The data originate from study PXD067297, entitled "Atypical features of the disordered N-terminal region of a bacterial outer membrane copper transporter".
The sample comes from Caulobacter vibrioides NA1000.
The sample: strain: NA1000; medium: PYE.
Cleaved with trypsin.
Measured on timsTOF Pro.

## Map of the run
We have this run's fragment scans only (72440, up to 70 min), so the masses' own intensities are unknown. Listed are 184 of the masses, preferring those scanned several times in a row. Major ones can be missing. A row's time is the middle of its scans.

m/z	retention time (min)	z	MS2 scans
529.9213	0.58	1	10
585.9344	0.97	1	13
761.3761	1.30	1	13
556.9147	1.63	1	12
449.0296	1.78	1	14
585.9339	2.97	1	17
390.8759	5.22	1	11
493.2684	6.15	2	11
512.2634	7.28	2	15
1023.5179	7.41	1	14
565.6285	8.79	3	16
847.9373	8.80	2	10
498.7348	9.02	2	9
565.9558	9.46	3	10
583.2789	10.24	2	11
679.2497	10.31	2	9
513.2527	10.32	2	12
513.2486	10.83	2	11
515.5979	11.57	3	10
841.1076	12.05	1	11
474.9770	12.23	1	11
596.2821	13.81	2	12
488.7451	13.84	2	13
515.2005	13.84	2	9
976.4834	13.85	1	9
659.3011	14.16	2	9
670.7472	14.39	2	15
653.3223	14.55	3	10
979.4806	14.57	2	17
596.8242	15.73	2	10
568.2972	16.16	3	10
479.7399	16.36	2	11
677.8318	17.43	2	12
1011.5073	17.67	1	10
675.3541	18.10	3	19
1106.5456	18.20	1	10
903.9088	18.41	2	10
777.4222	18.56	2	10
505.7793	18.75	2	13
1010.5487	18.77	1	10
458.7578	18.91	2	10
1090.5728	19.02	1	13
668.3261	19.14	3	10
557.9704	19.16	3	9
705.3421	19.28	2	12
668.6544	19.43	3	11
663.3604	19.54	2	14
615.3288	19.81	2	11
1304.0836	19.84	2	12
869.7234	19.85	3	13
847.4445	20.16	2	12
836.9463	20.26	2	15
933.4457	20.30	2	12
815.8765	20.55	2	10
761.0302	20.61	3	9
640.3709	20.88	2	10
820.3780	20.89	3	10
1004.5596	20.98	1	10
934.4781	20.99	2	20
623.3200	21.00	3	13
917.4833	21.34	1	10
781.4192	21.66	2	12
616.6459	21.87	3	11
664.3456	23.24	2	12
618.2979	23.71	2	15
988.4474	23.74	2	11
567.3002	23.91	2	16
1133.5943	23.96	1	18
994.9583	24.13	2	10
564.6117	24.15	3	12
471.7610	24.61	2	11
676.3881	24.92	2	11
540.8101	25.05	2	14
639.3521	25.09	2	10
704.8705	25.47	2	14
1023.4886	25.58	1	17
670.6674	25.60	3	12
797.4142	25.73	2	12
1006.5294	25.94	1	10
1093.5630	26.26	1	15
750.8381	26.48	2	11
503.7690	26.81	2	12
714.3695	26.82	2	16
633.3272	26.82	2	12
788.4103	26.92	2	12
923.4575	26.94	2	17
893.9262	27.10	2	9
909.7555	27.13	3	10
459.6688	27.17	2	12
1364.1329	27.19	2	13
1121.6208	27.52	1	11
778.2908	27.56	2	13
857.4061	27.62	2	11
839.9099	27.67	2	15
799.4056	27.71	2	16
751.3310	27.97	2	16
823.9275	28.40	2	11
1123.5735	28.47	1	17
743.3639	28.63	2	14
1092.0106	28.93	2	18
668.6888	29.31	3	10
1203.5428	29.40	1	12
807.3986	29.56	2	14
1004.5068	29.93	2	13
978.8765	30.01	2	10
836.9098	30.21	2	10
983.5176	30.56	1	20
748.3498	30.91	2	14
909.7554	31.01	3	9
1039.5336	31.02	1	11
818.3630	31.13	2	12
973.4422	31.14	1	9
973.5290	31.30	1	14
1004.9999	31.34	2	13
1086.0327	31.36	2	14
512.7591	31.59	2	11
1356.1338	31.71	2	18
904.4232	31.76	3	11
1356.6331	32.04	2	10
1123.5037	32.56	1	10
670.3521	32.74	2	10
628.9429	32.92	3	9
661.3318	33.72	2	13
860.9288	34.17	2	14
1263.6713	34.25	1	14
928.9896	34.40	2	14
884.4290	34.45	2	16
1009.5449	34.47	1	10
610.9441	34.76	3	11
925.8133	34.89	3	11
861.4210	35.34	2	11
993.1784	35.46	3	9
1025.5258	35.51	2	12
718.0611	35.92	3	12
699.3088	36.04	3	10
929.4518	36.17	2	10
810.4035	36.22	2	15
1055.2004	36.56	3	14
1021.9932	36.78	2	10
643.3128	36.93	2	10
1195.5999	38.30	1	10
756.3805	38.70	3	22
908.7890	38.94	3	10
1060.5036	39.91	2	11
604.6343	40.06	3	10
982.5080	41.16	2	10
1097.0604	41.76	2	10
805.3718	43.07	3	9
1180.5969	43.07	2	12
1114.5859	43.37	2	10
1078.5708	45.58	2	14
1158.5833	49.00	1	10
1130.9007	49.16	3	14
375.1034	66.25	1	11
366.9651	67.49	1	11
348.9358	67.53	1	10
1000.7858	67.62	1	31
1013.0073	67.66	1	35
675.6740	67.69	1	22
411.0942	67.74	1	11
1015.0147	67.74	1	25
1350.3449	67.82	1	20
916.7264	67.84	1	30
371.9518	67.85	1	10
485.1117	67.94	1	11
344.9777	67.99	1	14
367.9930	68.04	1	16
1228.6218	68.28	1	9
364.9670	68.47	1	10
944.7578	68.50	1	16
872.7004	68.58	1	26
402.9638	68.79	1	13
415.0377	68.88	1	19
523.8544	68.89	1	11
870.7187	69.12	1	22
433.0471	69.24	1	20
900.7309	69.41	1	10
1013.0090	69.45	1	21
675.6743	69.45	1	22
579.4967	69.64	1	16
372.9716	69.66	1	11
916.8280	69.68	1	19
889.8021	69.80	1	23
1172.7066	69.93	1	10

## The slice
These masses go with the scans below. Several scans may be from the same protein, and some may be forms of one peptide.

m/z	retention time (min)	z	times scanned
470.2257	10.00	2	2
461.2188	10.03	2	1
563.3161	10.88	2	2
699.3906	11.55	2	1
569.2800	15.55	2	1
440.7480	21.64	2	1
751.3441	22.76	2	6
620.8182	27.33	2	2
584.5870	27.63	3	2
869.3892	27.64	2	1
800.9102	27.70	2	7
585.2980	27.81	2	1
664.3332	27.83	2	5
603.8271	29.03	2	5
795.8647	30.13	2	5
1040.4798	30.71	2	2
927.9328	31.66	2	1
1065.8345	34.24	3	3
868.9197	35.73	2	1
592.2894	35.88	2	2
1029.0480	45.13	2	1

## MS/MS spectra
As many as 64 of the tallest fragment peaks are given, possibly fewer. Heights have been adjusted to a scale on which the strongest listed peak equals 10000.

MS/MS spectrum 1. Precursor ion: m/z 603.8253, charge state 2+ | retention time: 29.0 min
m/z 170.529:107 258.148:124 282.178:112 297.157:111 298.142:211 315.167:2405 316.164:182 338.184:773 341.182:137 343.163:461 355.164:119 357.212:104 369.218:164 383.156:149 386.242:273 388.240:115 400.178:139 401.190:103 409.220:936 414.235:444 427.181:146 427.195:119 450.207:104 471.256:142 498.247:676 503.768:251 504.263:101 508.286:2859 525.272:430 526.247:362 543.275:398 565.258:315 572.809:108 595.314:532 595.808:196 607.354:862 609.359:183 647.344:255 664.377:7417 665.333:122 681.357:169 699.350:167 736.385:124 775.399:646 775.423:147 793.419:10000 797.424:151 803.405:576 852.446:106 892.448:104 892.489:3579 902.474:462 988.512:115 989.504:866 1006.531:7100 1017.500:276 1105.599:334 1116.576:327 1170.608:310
Identified fragments:
b3-H2O+ 297.157
b3-NH3+ 298.142
b3+ 315.167
y2+ 338.184
int(NVE) 343.163
a4+ 386.242
y3+ 409.220
b4+ 414.235
y9++ 503.768
y4+ 508.286
b5-H2O+ 525.272
b5-NH3+ 526.247
b5+ 543.275
prec-NH3++ 595.314
y5+ 607.354
y6-NH3+ 647.344
y6+ 664.377
b7-H2O+ 681.357
y7-H2O+ 775.399
y7+ 793.419
b9-NH3+ 852.446
y8+ 892.489
y9-H2O+ 988.512
y9-NH3+ 989.504
y9+ 1006.531
y10+ 1105.599
Rank 1: TVNVEGVVAYR
Estimated probability: 0.99
Also possible: n/a
Protein: Long-chain fatty acid transport protein (CCNA_02179, A0A0H3CA13)

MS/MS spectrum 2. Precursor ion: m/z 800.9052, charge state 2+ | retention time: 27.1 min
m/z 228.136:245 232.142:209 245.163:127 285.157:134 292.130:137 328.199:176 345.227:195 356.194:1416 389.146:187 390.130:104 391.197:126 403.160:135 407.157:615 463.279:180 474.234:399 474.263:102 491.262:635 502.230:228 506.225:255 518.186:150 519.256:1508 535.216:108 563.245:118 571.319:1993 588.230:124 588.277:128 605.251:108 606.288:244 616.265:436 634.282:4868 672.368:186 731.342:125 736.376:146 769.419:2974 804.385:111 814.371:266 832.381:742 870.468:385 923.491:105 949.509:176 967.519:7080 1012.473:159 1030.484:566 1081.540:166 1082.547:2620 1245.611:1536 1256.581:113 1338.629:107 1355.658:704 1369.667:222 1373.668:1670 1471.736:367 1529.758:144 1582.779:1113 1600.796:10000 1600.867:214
Identified fragments:
b3+ 228.136
y2+ 232.142
int(GVQ) 285.157
int(QY) 292.130
y3-NH3+ 328.199
y3+ 345.227
b4+ 356.194
int(VQY) 391.197
int(QYD) 407.157
y4+ 474.263
a5+ 491.262
b5-NH3+ 502.230
int(VQYD) 506.225
b5+ 519.256
y5+ 571.319
a6+ 606.288
b6+ 634.282
y6+ 672.368
b7+ 731.342
y7+ 769.419
a8+ 804.385
b8-H2O+ 814.371
b8+ 832.381
y8+ 870.468
y9-H2O+ 949.509
y9+ 967.519
b10-H2O+ 1012.473
b10+ 1030.484
y10+ 1082.547
y11+ 1245.611
b12+ 1256.581
y12-H2O+ 1355.658
b13+ 1369.667
y12+ 1373.668
y14+ 1529.758
prec+ 1600.796
Rank 1: AGVQYDPTPTPEIGR
Estimated probability: 0.99
Also possible: n/a
Protein: Long-chain fatty acid transport protein (CCNA_02179, A0A0H3CA13)

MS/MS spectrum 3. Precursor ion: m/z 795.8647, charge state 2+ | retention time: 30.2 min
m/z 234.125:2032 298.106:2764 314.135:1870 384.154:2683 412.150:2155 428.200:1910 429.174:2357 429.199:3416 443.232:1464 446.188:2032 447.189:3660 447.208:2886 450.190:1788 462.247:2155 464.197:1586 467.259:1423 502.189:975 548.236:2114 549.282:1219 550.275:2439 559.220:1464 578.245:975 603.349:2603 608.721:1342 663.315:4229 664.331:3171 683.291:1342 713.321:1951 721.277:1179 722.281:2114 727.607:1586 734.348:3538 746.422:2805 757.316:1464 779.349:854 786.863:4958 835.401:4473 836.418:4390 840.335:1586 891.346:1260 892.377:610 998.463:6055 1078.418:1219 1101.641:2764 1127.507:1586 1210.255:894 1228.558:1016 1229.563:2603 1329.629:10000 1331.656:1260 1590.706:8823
Identified fragments:
a2+ 234.125
b4-NH3+ 447.189
y3+ 462.247
y4+ 549.282
y5+ 663.315
y6+ 734.348
prec-H2O++ 786.863
y7+ 835.401
b7-NH3+ 840.335
y8+ 998.463
y9+ 1127.507
y10+ 1228.558
y11+ 1329.629
prec+ 1590.706
Rank 1: NFTTEYTANSWTR
Estimated probability: 0.99
Also possible: n/a
Protein: Long-chain fatty acid transport protein (CCNA_02179, A0A0H3CA13)

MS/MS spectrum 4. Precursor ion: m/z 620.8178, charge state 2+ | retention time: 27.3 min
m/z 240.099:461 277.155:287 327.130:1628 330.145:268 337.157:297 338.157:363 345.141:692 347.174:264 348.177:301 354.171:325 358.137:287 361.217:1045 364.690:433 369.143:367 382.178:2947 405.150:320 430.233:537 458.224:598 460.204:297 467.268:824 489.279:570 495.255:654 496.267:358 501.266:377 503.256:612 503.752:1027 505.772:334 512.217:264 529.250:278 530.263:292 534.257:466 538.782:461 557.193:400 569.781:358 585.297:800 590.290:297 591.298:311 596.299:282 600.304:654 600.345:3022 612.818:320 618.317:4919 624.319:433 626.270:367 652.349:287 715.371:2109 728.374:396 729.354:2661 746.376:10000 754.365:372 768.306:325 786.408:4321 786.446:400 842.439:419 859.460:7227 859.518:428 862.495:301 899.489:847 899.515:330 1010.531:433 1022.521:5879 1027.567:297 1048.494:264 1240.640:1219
Identified fragments:
int(YL) 277.155
int(EQS-H2O) 327.130
int(EQS) 345.141
y3+ 361.217
y6-H2O++ 364.690
b3+ 382.178
y7++ 430.233
y4+ 489.279
b4+ 495.255
y8-NH3++ 503.256
int(YLQE) 534.257
y9++ 585.297
y5-H2O+ 600.304
y5+ 618.317
y6-NH3+ 729.354
y6+ 746.376
y7-NH3+ 842.439
y7+ 859.460
y8+ 1022.521
b9-H2O+ 1048.494
Rank 1: AFYLQEQSVR
Estimated probability: 0.99
Also possible: n/a
Protein: Long-chain fatty acid transport protein (CCNA_02179, A0A0H3CA13)

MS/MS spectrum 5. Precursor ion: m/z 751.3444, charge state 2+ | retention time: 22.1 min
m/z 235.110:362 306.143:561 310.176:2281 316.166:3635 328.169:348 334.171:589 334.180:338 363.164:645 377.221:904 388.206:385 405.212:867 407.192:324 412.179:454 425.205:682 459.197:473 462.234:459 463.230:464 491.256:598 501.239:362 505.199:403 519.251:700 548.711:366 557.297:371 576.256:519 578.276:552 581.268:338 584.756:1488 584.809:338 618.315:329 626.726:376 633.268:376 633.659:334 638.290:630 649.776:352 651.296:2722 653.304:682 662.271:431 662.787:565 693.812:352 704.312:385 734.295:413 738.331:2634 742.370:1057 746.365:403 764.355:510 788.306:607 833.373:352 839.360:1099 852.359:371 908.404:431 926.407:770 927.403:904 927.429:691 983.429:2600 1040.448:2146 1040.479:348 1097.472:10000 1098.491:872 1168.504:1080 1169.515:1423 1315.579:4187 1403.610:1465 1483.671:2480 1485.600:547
Identified fragments:
int(SFA) 306.143
y2+ 310.176
b3-H2O+ 316.166
b3+ 334.180
int(SFAG) 363.164
b4+ 405.212
y3-H2O+ 407.192
y3+ 425.205
b5+ 462.234
a6+ 491.256
b6-H2O+ 501.239
b6+ 519.251
y12++ 584.756
y13-NH3++ 649.776
y5+ 651.296
y6+ 738.331
b9+ 764.355
b10-H2O+ 833.373
y8-H2O+ 908.404
y8+ 926.407
y8+ 13C 927.403
y9+ 983.429
y10+ 1040.448
y11+ 1097.472
y12+ 1168.504
y12+ 13C 1169.515
y13+ 1315.579
Rank 1: VSFAGGGSTSPQ[Deamidated]DYK
Estimated probability: 0.98
Also possible: n/a
Protein: Long-chain fatty acid transport protein (CCNA_02179, A0A0H3CA13)

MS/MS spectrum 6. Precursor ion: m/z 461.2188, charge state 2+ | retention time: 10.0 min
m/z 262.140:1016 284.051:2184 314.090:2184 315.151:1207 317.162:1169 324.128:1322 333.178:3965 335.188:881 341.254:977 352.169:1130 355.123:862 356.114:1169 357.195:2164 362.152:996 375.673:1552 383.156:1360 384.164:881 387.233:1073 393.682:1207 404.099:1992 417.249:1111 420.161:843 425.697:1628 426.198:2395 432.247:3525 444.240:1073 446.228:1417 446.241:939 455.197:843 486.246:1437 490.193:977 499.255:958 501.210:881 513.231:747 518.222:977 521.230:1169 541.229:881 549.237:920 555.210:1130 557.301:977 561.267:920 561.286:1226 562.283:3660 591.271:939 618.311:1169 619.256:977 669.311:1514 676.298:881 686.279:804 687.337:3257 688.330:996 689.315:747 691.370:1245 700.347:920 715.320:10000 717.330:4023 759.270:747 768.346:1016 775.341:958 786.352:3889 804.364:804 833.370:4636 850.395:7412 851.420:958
Identified fragments:
y2+ 262.140
y3+ 333.178
y8++ 425.697
y4+ 432.247
b5+ 490.193
y5+ 561.286
y6+ 618.311
y7-H2O+ 669.311
y7+ 687.337
y8-NH3+ 833.370
y8+ 850.395
Rank 1: AYS[Dehydrated]GEVADK
Estimated probability: 0.90
Also possible: n/a
Protein: Long-chain fatty acid transport protein (CCNA_02179, A0A0H3CA13)

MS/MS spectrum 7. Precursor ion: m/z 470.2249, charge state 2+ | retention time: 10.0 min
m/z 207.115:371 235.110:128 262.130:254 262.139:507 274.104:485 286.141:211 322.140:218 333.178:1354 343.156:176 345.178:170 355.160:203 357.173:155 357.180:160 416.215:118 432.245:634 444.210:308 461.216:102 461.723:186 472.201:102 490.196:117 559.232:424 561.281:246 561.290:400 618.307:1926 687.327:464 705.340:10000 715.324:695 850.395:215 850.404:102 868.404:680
Relative to scan 6, the neutral mass is about 18.01 Da heavier. Recurring here: scan 6's y2+, y3+, y4+, y5+ and y6+. Moved by the same mass: that scan's y7+ to 705.340, y8+ to 868.404.
Identified fragments:
a2+ 207.115
b2+ 235.110
y2+ 262.139
int(SGE) 274.104
int(GEV) 286.141
b3+ 322.140
y3+ 333.178
y4+ 432.245
prec-H2O++ 461.216
b5-H2O+ 490.196
y5+ 561.290
y6+ 618.307
y7-H2O+ 687.327
y7+ 705.340
y8-H2O+ 850.395
y8+ 868.404
Rank 1: AYSGEVADK
Estimated probability: 0.99
Also possible: n/a
Protein: Long-chain fatty acid transport protein (CCNA_02179, A0A0H3CA13)

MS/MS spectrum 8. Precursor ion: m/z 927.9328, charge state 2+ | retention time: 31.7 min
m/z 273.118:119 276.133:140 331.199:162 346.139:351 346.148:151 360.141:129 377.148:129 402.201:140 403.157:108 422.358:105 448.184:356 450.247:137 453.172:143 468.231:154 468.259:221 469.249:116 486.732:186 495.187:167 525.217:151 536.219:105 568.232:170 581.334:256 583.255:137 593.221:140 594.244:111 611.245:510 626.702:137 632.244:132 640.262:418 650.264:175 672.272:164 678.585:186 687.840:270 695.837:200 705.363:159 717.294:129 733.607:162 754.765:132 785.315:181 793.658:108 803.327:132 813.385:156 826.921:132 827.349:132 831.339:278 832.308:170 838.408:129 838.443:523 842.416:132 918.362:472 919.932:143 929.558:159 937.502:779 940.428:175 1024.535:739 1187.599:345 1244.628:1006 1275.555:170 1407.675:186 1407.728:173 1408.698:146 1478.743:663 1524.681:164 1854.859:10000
Identified fragments:
int(GFA) 276.133
y3+ 331.199
b4+ 377.148
b5+ 448.184
y4-H2O+ 450.247
y4+ 468.259
y9++ 469.249
y5+ 581.334
a6+ 583.255
b6+ 611.245
b7-H2O+ 650.264
y13-NH3++ 695.837
b8+ 831.339
y8+ 838.443
b9+ 918.362
y9+ 937.502
y10+ 1024.535
y11+ 1187.599
y12+ 1244.628
y13+ 1407.675
y14+ 1478.743
b15+ 1524.681
prec+ 1854.859
Rank 1: GDGFAYGYSVGAQ[Deamidated]LHPSK
Estimated probability: 0.95
Also possible: n/a
Protein: Long-chain fatty acid transport protein (CCNA_02179, A0A0H3CA13)

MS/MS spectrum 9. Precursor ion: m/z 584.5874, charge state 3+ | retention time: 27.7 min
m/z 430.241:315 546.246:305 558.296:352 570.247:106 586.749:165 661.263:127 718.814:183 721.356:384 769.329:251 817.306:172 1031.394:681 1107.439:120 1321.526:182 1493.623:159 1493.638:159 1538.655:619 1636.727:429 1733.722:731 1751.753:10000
Identified fragments:
y4+ 430.241
y15+++ 546.246
y5+ 558.296
y11++ 586.749
y13++ 718.814
y6+ 721.356
y14++ 769.329
b10+ 1031.394
y15+ 1636.727
prec+ 1751.753
Rank 1: DVTTYAAGVDYQASPR plus a calcium ion in place of two protons (+37.947 Da), site not determined
Estimated probability: 0.40
Also possible: n/a
Protein: Long-chain fatty acid transport protein (CCNA_02179, A0A0H3CA13), if the peptide is right

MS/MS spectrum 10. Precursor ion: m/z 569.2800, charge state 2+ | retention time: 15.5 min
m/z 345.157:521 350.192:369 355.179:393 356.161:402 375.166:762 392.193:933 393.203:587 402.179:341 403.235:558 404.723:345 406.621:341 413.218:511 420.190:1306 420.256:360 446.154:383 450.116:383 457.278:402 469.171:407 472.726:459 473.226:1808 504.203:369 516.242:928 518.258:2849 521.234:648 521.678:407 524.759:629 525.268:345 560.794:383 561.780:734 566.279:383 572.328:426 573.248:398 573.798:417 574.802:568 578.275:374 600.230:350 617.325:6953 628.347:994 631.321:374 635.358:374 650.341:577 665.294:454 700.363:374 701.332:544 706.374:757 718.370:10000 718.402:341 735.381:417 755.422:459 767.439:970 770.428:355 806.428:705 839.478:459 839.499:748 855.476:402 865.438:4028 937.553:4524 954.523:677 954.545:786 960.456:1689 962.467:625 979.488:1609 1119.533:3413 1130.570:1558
Identified fragments:
a4+ 392.193
b4-H2O+ 402.179
y4+ 403.235
b4+ 420.190
b5-NH3+ 504.203
y5+ 518.258
b5+ 521.234
y10-H2O++ 524.759
y6+ 617.325
y7-H2O+ 700.363
y7+ 718.370
y8+ 865.438
y9-NH3+ 962.467
y9+ 979.488
Rank 1: ASNFTVDGQAK
Estimated probability: 0.99
Also possible: n/a
Protein: Long-chain fatty acid transport protein (CCNA_02179, A0A0H3CA13)

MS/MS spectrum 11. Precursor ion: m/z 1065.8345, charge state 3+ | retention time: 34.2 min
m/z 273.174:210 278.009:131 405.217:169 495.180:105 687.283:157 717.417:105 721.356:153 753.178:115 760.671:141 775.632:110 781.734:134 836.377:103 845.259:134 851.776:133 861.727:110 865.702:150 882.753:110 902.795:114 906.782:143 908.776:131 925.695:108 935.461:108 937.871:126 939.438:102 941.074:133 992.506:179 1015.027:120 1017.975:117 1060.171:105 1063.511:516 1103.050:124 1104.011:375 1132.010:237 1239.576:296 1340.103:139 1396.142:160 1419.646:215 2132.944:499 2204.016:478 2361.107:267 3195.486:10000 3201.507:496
Identified fragments:
b4+ 405.217
y6+ 721.356
y7+ 836.377
y8+ 935.461
prec-NH3+++ 1060.171
y10+ 1063.511
y27++ 1396.142
b21+ 2132.944
b22+ 2204.016
prec+ 3195.486
Rank 1: VSFAGGGSTSPQDYKDVTTYAAGVDYQASPR
Estimated probability: 0.60
Also possible: n/a
Protein: Long-chain fatty acid transport protein (CCNA_02179, A0A0H3CA13), if the peptide is right

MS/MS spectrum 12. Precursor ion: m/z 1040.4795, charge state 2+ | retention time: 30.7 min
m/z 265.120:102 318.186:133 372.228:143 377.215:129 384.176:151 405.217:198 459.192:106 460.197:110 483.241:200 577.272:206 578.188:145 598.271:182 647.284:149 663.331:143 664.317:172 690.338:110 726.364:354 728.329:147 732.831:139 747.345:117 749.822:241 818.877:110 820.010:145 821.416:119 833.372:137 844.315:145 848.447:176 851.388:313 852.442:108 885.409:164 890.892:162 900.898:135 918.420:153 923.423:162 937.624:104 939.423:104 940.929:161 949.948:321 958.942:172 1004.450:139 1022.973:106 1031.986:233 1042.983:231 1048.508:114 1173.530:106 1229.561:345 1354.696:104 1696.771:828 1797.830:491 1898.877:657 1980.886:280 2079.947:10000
Identified fragments:
y2-H2O+ 265.120
a4+ 377.215
y3+ 384.176
b4+ 405.217
y4+ 483.241
y5+ 598.271
y6+ 726.364
b15-H2O++ 732.831
b10-H2O+ 833.372
b10+ 851.388
b18-NH3++ 890.892
b19-H2O++ 940.929
b19++ 949.948
y8+ 1004.450
prec-NH3++ 1031.986
b13-H2O+ 1173.530
y10+ 1229.561
b17+ 1696.771
b18+ 1797.830
b19+ 1898.877
y19+ 1980.886
prec+ 2079.947
Rank 1: VSFAGGGSTSPQDYKDVTTY
Estimated probability: 0.99
Also possible: n/a
Protein: Long-chain fatty acid transport protein (CCNA_02179, A0A0H3CA13)

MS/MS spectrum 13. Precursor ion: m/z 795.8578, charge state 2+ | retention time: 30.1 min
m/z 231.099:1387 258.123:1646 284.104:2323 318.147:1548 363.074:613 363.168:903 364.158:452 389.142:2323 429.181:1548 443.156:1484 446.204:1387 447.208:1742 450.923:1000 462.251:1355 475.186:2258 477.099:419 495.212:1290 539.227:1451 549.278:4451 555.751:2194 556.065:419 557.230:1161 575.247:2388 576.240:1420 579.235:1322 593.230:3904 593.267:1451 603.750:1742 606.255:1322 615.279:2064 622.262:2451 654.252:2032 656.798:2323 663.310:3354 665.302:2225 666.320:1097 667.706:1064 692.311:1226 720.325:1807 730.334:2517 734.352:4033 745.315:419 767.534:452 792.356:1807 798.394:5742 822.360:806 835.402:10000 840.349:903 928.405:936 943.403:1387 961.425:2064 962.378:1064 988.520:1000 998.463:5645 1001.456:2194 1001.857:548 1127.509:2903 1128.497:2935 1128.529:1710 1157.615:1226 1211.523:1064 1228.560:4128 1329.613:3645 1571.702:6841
Same precursor as scan 3 and at about the same time. Recurring here: that scan's y4+, y5+, y6+, y7+, y8+, y9+, y10+ and y11+.
Identified fragments:
int(TE) 231.099
b3+ 363.168
b4-H2O+ 446.204
y3+ 462.251
int(TTEY) 495.212
y4+ 549.278
y9-NH3++ 555.751
b5-H2O+ 575.247
b5-NH3+ 576.240
b5+ 593.267
y11-NH3++ 656.798
y5+ 663.310
y11++ 665.302
y12-NH3++ 730.334
y6+ 734.352
y7+ 835.402
b7-NH3+ 840.349
b8+ 928.405
y8+ 998.463
y9+ 1127.509
y10-NH3+ 1211.523
y10+ 1228.560
y11+ 1329.613
Rank 1: NFTTEYTANSWTR
Estimated probability: 0.99
Also possible: n/a
Protein: Long-chain fatty acid transport protein (CCNA_02179, A0A0H3CA13)

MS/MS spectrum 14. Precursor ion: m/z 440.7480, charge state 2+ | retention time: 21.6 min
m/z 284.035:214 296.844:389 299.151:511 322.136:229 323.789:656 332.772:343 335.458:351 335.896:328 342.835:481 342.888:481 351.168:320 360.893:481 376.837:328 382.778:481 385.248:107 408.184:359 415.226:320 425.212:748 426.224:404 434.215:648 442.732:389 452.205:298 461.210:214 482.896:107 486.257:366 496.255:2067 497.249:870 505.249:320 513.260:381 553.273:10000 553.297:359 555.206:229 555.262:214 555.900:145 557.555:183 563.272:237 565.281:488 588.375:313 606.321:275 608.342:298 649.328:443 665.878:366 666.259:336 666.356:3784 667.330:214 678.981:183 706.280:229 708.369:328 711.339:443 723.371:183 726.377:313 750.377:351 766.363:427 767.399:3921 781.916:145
Identified fragments:
b4+ 385.248
y3-NH3+ 408.184
y3+ 425.212
y4+ 496.255
y5+ 553.273
y6-NH3+ 649.328
y6+ 666.356
y7-NH3+ 750.377
y7+ 767.399
Rank 1: LTIGASYR
Estimated probability: 0.99
Also possible: n/a
Protein: Long-chain fatty acid transport protein (CCNA_02179, A0A0H3CA13)

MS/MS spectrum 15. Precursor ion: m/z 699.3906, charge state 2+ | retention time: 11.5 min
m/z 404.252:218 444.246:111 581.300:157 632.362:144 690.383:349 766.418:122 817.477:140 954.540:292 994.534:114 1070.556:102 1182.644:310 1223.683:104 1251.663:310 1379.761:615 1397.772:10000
Identified fragments:
y4+ 404.252
b4+ 444.246
b5+ 581.300
y6+ 632.362
prec-H2O++ 690.383
b6+ 766.418
y7+ 817.477
y8+ 954.540
b8+ 994.534
y10+ 1182.644
b11+ 1251.663
prec+ 1397.772
Rank 1: SKLDHK[Carbamidomethyl]LDGTVK
Estimated probability: 0.90
Also possible: n/a
Protein: Long-chain fatty acid transport protein (CCNA_02179, A0A0H3CA13)

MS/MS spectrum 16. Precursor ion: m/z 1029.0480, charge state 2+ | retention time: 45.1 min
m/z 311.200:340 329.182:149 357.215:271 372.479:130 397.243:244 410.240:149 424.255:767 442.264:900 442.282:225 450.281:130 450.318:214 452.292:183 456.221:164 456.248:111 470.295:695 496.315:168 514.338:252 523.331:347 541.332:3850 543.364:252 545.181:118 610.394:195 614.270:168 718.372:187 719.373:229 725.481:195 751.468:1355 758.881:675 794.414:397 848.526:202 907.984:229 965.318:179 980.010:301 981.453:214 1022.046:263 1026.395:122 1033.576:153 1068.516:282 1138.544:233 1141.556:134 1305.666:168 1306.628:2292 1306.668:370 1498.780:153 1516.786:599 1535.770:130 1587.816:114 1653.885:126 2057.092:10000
Identified fragments:
y3-NH3+ 329.182
b4+ 357.215
b5-H2O+ 452.292
b5+ 470.295
b6-H2O+ 523.331
b6+ 541.332
y7+ 718.372
b8+ 751.468
y15++ 758.881
y16++ 794.414
b9+ 848.526
y11+ 1138.544
y13+ 1306.628
y15-H2O+ 1498.780
y15+ 1516.786
y16+ 1587.816
prec+ 2057.092
Rank 1: VSGLLAPIPAASN[Deamidated]FTVDGQAK
Estimated probability: 0.65
Also possible: VSGLLAPIPAASNFTVDGQ[Deamidated]AK 0.15
Localization is not certain.
Protein: Long-chain fatty acid transport protein (CCNA_02179, A0A0H3CA13), if the peptide is right

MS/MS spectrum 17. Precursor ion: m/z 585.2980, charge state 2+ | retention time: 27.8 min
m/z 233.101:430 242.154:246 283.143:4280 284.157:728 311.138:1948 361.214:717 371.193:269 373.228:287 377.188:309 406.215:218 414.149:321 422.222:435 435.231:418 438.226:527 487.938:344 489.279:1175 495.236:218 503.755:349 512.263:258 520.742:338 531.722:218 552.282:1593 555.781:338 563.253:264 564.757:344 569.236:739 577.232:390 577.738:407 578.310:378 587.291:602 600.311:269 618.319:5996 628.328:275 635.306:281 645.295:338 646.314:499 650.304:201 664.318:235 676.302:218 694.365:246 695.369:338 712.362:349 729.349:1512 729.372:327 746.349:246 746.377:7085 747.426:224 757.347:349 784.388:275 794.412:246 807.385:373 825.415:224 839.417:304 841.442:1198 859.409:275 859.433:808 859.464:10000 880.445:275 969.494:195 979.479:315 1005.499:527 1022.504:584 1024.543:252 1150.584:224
Relative to scan 4, this peptide measures about 71.04 Da lighter. Shared peaks include that scan's y3+, y4+, y5+, y6+ and y7+. Moved by the same mass: scan 4's b3+ to 311.138 (b2+ here).
Identified fragments:
a2+ 283.143
b2+ 311.138
y3+ 361.214
int(LQE) 371.193
b3-H2O+ 406.215
y4+ 489.279
b4+ 552.282
y5-H2O+ 600.311
y5+ 618.319
y6-NH3+ 729.349
y6+ 746.377
y7-H2O+ 841.442
y7+ 859.464
y8-NH3+ 1005.499
Rank 1: FYLQEQSVR
Estimated probability: 0.99
Also possible: n/a
Protein: Long-chain fatty acid transport protein (CCNA_02179, A0A0H3CA13)

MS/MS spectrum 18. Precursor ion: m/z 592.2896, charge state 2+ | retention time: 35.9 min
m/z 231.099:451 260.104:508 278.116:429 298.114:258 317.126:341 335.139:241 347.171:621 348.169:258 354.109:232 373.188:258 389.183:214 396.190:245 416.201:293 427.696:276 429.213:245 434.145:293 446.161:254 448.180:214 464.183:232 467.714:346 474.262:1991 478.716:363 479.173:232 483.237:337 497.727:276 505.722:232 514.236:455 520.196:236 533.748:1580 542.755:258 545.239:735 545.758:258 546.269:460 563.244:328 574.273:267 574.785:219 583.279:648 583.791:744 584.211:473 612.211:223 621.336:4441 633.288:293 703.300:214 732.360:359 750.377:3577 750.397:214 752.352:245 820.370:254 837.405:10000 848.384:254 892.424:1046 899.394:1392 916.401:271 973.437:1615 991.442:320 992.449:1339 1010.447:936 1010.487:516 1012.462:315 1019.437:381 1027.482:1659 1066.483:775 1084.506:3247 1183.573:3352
Identified fragments:
b3+ 347.171
y4+ 474.262
int(SEFD) 479.173
y8++ 514.236
y9-H2O++ 533.748
y9++ 542.755
b5-H2O+ 545.239
b5+ 563.244
prec-H2O++ 583.279
y5+ 621.336
y6-H2O+ 732.360
y6+ 750.377
y7-NH3+ 820.370
y7+ 837.405
b9-H2O+ 991.442
y8-NH3+ 1010.447
y8+ 1027.482
y9-H2O+ 1066.483
y9+ 1084.506
prec+ 1183.573
Rank 1: VGW[Trp->Kynurenin]SEFDAIR
Estimated probability: 0.90
Also possible: n/a
Protein: Long-chain fatty acid transport protein (CCNA_02179, A0A0H3CA13)

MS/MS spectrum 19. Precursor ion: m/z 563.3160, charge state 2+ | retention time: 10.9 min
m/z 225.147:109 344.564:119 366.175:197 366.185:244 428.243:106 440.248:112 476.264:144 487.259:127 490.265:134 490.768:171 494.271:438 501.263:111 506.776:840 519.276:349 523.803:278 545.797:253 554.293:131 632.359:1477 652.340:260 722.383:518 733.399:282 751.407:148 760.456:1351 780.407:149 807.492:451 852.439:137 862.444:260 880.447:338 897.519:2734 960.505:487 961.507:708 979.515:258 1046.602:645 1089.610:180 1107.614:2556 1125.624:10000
Relative to scan 15, this peptide measures about 272.15 Da lighter. The peaks in common include scan 15's y6+. Moved by the same mass: that scan's b6+ to 494.271 (b4+ here), b8+ to 722.383 (b6+ here), b11+ to 979.515 (b9+ here).
Identified fragments:
b3+ 366.175
y8-H2O++ 440.248
b4-H2O+ 476.264
b9++ 490.265
b4+ 494.271
y5-H2O+ 501.263
y9++ 506.776
y5+ 519.276
y6+ 632.359
b6+ 722.383
y7+ 760.456
b8-H2O+ 862.444
b8+ 880.447
y8+ 897.519
b9-H2O+ 961.507
b9+ 979.515
prec+ 1125.624
Rank 1: LDHKLDGTVK
Estimated probability: 0.99
Also possible: n/a
Protein: Long-chain fatty acid transport protein (CCNA_02179, A0A0H3CA13)

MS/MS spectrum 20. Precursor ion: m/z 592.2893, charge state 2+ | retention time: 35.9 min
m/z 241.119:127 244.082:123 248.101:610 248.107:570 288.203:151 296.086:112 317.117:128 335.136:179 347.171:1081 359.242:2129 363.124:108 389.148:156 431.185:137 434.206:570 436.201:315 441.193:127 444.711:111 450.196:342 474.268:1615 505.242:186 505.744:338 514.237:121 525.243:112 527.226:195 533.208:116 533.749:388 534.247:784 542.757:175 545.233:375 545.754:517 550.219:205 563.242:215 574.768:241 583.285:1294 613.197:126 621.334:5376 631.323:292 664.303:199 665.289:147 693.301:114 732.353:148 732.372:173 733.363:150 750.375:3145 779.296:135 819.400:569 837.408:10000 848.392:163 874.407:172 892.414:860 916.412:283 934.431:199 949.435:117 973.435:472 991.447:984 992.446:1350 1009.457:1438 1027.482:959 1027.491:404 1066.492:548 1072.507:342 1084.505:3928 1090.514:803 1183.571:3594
Same precursor as scan 18 and at about the same time. Recurring here: scan 18's y4+, y5+, y6+, y7+, y8+, y8++, y9+ and y9++.
Identified fragments:
int(GW[Trp->Kynurenin]) 248.101
y2+ 288.203
int(GW[Trp->Kynurenin]S) 335.136
b3+ 347.171
y3+ 359.242
b4+ 434.206
y4+ 474.268
y8-H2O++ 505.242
y8++ 514.237
y9-H2O++ 533.749
y9-NH3++ 534.247
y9++ 542.757
b5-H2O+ 545.233
b5+ 563.242
prec-H2O++ 583.285
y5+ 621.334
y6-H2O+ 732.372
y6-NH3+ 733.363
y6+ 750.375
y7-H2O+ 819.400
y7+ 837.408
b9-H2O+ 991.447
b9+ 1009.457
y8+ 1027.482
y9-H2O+ 1066.492
y9+ 1084.505
prec+ 1183.571
Rank 1: VGW[Trp->Kynurenin]SEFDAIR
Estimated probability: 0.90
Also possible: n/a
Protein: Long-chain fatty acid transport protein (CCNA_02179, A0A0H3CA13)

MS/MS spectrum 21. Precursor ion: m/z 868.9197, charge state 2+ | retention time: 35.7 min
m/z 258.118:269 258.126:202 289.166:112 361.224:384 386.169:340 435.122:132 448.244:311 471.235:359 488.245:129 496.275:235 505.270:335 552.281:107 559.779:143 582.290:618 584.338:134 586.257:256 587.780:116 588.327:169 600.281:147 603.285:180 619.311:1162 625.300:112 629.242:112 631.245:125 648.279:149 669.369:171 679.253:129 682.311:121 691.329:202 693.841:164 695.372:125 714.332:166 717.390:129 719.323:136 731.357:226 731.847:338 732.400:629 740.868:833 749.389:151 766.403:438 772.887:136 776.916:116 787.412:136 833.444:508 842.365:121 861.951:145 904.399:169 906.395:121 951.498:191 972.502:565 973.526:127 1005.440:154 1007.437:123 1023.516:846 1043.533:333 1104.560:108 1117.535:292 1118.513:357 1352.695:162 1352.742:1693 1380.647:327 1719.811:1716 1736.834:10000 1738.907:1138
Identified fragments:
b2+ 258.126
y3+ 361.224
y4+ 448.244
b4+ 471.235
y5-NH3+ 488.245
y5+ 505.270
b5+ 586.257
y6+ 619.311
y11-NH3++ 625.300
y12-NH3++ 682.311
b6+ 714.332
y13-H2O++ 731.357
y13-NH3++ 731.847
y7+ 732.400
y8+ 833.444
b7+ 904.399
b8+ 1005.440
y9+ 1023.516
b9+ 1118.513
y12+ 1380.647
prec+ 1736.834
Rank 1: WAVNDQW[Trp->Kynurenin]TLNGSVSR
Estimated probability: 0.90
Also possible: n/a
Protein: Long-chain fatty acid transport protein (CCNA_02179, A0A0H3CA13)

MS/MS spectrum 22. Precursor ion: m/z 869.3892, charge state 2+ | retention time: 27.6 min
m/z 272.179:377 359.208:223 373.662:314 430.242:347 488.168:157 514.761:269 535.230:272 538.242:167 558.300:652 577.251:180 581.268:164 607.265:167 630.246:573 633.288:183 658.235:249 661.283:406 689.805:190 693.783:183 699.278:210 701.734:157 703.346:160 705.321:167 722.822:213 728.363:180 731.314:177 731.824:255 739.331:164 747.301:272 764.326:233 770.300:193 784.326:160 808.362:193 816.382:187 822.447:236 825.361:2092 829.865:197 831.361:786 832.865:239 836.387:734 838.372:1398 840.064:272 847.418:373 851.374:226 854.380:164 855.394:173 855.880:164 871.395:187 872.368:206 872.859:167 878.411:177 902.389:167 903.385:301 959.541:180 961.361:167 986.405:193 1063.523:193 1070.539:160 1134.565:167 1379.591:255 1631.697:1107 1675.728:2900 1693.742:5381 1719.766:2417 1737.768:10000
Identified fragments: no assignments
Rank 1: unassigned

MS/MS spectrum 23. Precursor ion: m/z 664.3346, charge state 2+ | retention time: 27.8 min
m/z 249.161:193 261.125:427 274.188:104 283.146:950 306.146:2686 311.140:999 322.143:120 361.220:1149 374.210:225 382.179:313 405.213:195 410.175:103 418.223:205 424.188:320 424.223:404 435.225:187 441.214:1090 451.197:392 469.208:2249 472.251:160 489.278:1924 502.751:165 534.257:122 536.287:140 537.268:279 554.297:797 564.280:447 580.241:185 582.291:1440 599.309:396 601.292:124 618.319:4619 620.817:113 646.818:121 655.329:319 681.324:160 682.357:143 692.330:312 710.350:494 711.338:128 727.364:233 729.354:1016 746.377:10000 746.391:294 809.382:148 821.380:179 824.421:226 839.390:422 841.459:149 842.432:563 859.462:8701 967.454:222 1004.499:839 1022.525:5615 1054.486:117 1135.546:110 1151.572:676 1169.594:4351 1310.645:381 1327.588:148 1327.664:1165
Compared with scan 4, the neutral mass is about 87.03 Da heavier. Recurring here: that scan's y3+, y4+, y5+, y6+, y7+ and y8+. Moved by the same mass: that scan's b3+ to 469.208 (b4+ here), b4+ to 582.291 (b5+ here).
Identified fragments:
y2+ 274.188
int(FY-CO) 283.146
b3+ 306.146
int(FY) 311.140
y3+ 361.220
int(AFY) 382.179
int(YLQ) 405.213
int(FYL) 424.223
a4+ 441.214
b4-H2O+ 451.197
b4+ 469.208
y4-NH3+ 472.251
y4+ 489.278
int(YLQE) 534.257
a5+ 554.297
b5-H2O+ 564.280
b5+ 582.291
y5-NH3+ 601.292
y5+ 618.319
y10++ 620.817
prec-H2O++ 655.329
a6+ 682.357
b6+ 710.350
y6-NH3+ 729.354
y6+ 746.377
b7-H2O+ 821.380
b7+ 839.390
y7-H2O+ 841.459
y7-NH3+ 842.432
y7+ 859.462
b8+ 967.454
y8+ 1022.525
b9+ 1054.486
b10-H2O+ 1135.546
y9-H2O+ 1151.572
y9+ 1169.594
prec+ 1327.664
Rank 1: SAFYLQEQSVR
Estimated probability: 0.99
Also possible: n/a
Protein: Long-chain fatty acid transport protein (CCNA_02179, A0A0H3CA13)

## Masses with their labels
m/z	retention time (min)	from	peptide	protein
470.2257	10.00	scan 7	AYSGEVADK	Long-chain fatty acid transport protein (A0A0H3CA13)
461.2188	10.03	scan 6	AYS[Dehydrated]GEVADK	Long-chain fatty acid transport protein (A0A0H3CA13)
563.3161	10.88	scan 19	LDHKLDGTVK	Long-chain fatty acid transport protein (A0A0H3CA13)
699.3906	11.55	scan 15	SKLDHK[Carbamidomethyl]LDGTVK	Long-chain fatty acid transport protein (A0A0H3CA13)
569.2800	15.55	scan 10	ASNFTVDGQAK	Long-chain fatty acid transport protein (A0A0H3CA13)
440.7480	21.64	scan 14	LTIGASYR	Long-chain fatty acid transport protein (A0A0H3CA13)
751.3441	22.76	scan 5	VSFAGGGSTSPQ[Deamidated]DYK	Long-chain fatty acid transport protein (A0A0H3CA13)
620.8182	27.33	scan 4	AFYLQEQSVR	Long-chain fatty acid transport protein (A0A0H3CA13)
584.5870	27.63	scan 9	DVTTYAAGVDYQASPR and a calcium ion in place of two protons (+37.947 Da), position not fixed by the fragments (only a guess)	Long-chain fatty acid transport protein (A0A0H3CA13), if the peptide is right
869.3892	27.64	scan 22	unknown	-
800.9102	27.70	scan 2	AGVQYDPTPTPEIGR	Long-chain fatty acid transport protein (A0A0H3CA13)
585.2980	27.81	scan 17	FYLQEQSVR	Long-chain fatty acid transport protein (A0A0H3CA13)
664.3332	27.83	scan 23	SAFYLQEQSVR	Long-chain fatty acid transport protein (A0A0H3CA13)
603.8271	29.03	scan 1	TVNVEGVVAYR	Long-chain fatty acid transport protein (A0A0H3CA13)
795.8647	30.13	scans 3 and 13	NFTTEYTANSWTR	Long-chain fatty acid transport protein (A0A0H3CA13)
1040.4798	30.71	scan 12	VSFAGGGSTSPQDYKDVTTY	Long-chain fatty acid transport protein (A0A0H3CA13)
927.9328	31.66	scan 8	GDGFAYGYSVGAQ[Deamidated]LHPSK	Long-chain fatty acid transport protein (A0A0H3CA13)
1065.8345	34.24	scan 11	VSFAGGGSTSPQDYKDVTTYAAGVDYQASPR (uncertain)	Long-chain fatty acid transport protein (A0A0H3CA13), if the peptide is right
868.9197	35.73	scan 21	WAVNDQW[Trp->Kynurenin]TLNGSVSR	Long-chain fatty acid transport protein (A0A0H3CA13)
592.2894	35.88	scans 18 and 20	VGW[Trp->Kynurenin]SEFDAIR	Long-chain fatty acid transport protein (A0A0H3CA13)
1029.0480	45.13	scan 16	VSGLLAPIPAASN[Deamidated]FTVDGQAK (uncertain)	Long-chain fatty acid transport protein (A0A0H3CA13), if the peptide is right

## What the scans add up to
- Scans 1, 2, 3, 4, 5, 6, 7, 8, 10, 12, 13, 14, 15, 17, 18, 19, 20, 21 and 23: 16 peptides of Long-chain fatty acid transport protein (CCNA_02179, A0A0H3CA13). These scans cover residues 26-36, 41-49, 141-153, 163-173, 213-230, 232-251, 262-272, 285-329 and 345-359 of its 432 residues. Scans 9, 11 and 16 may belong here too.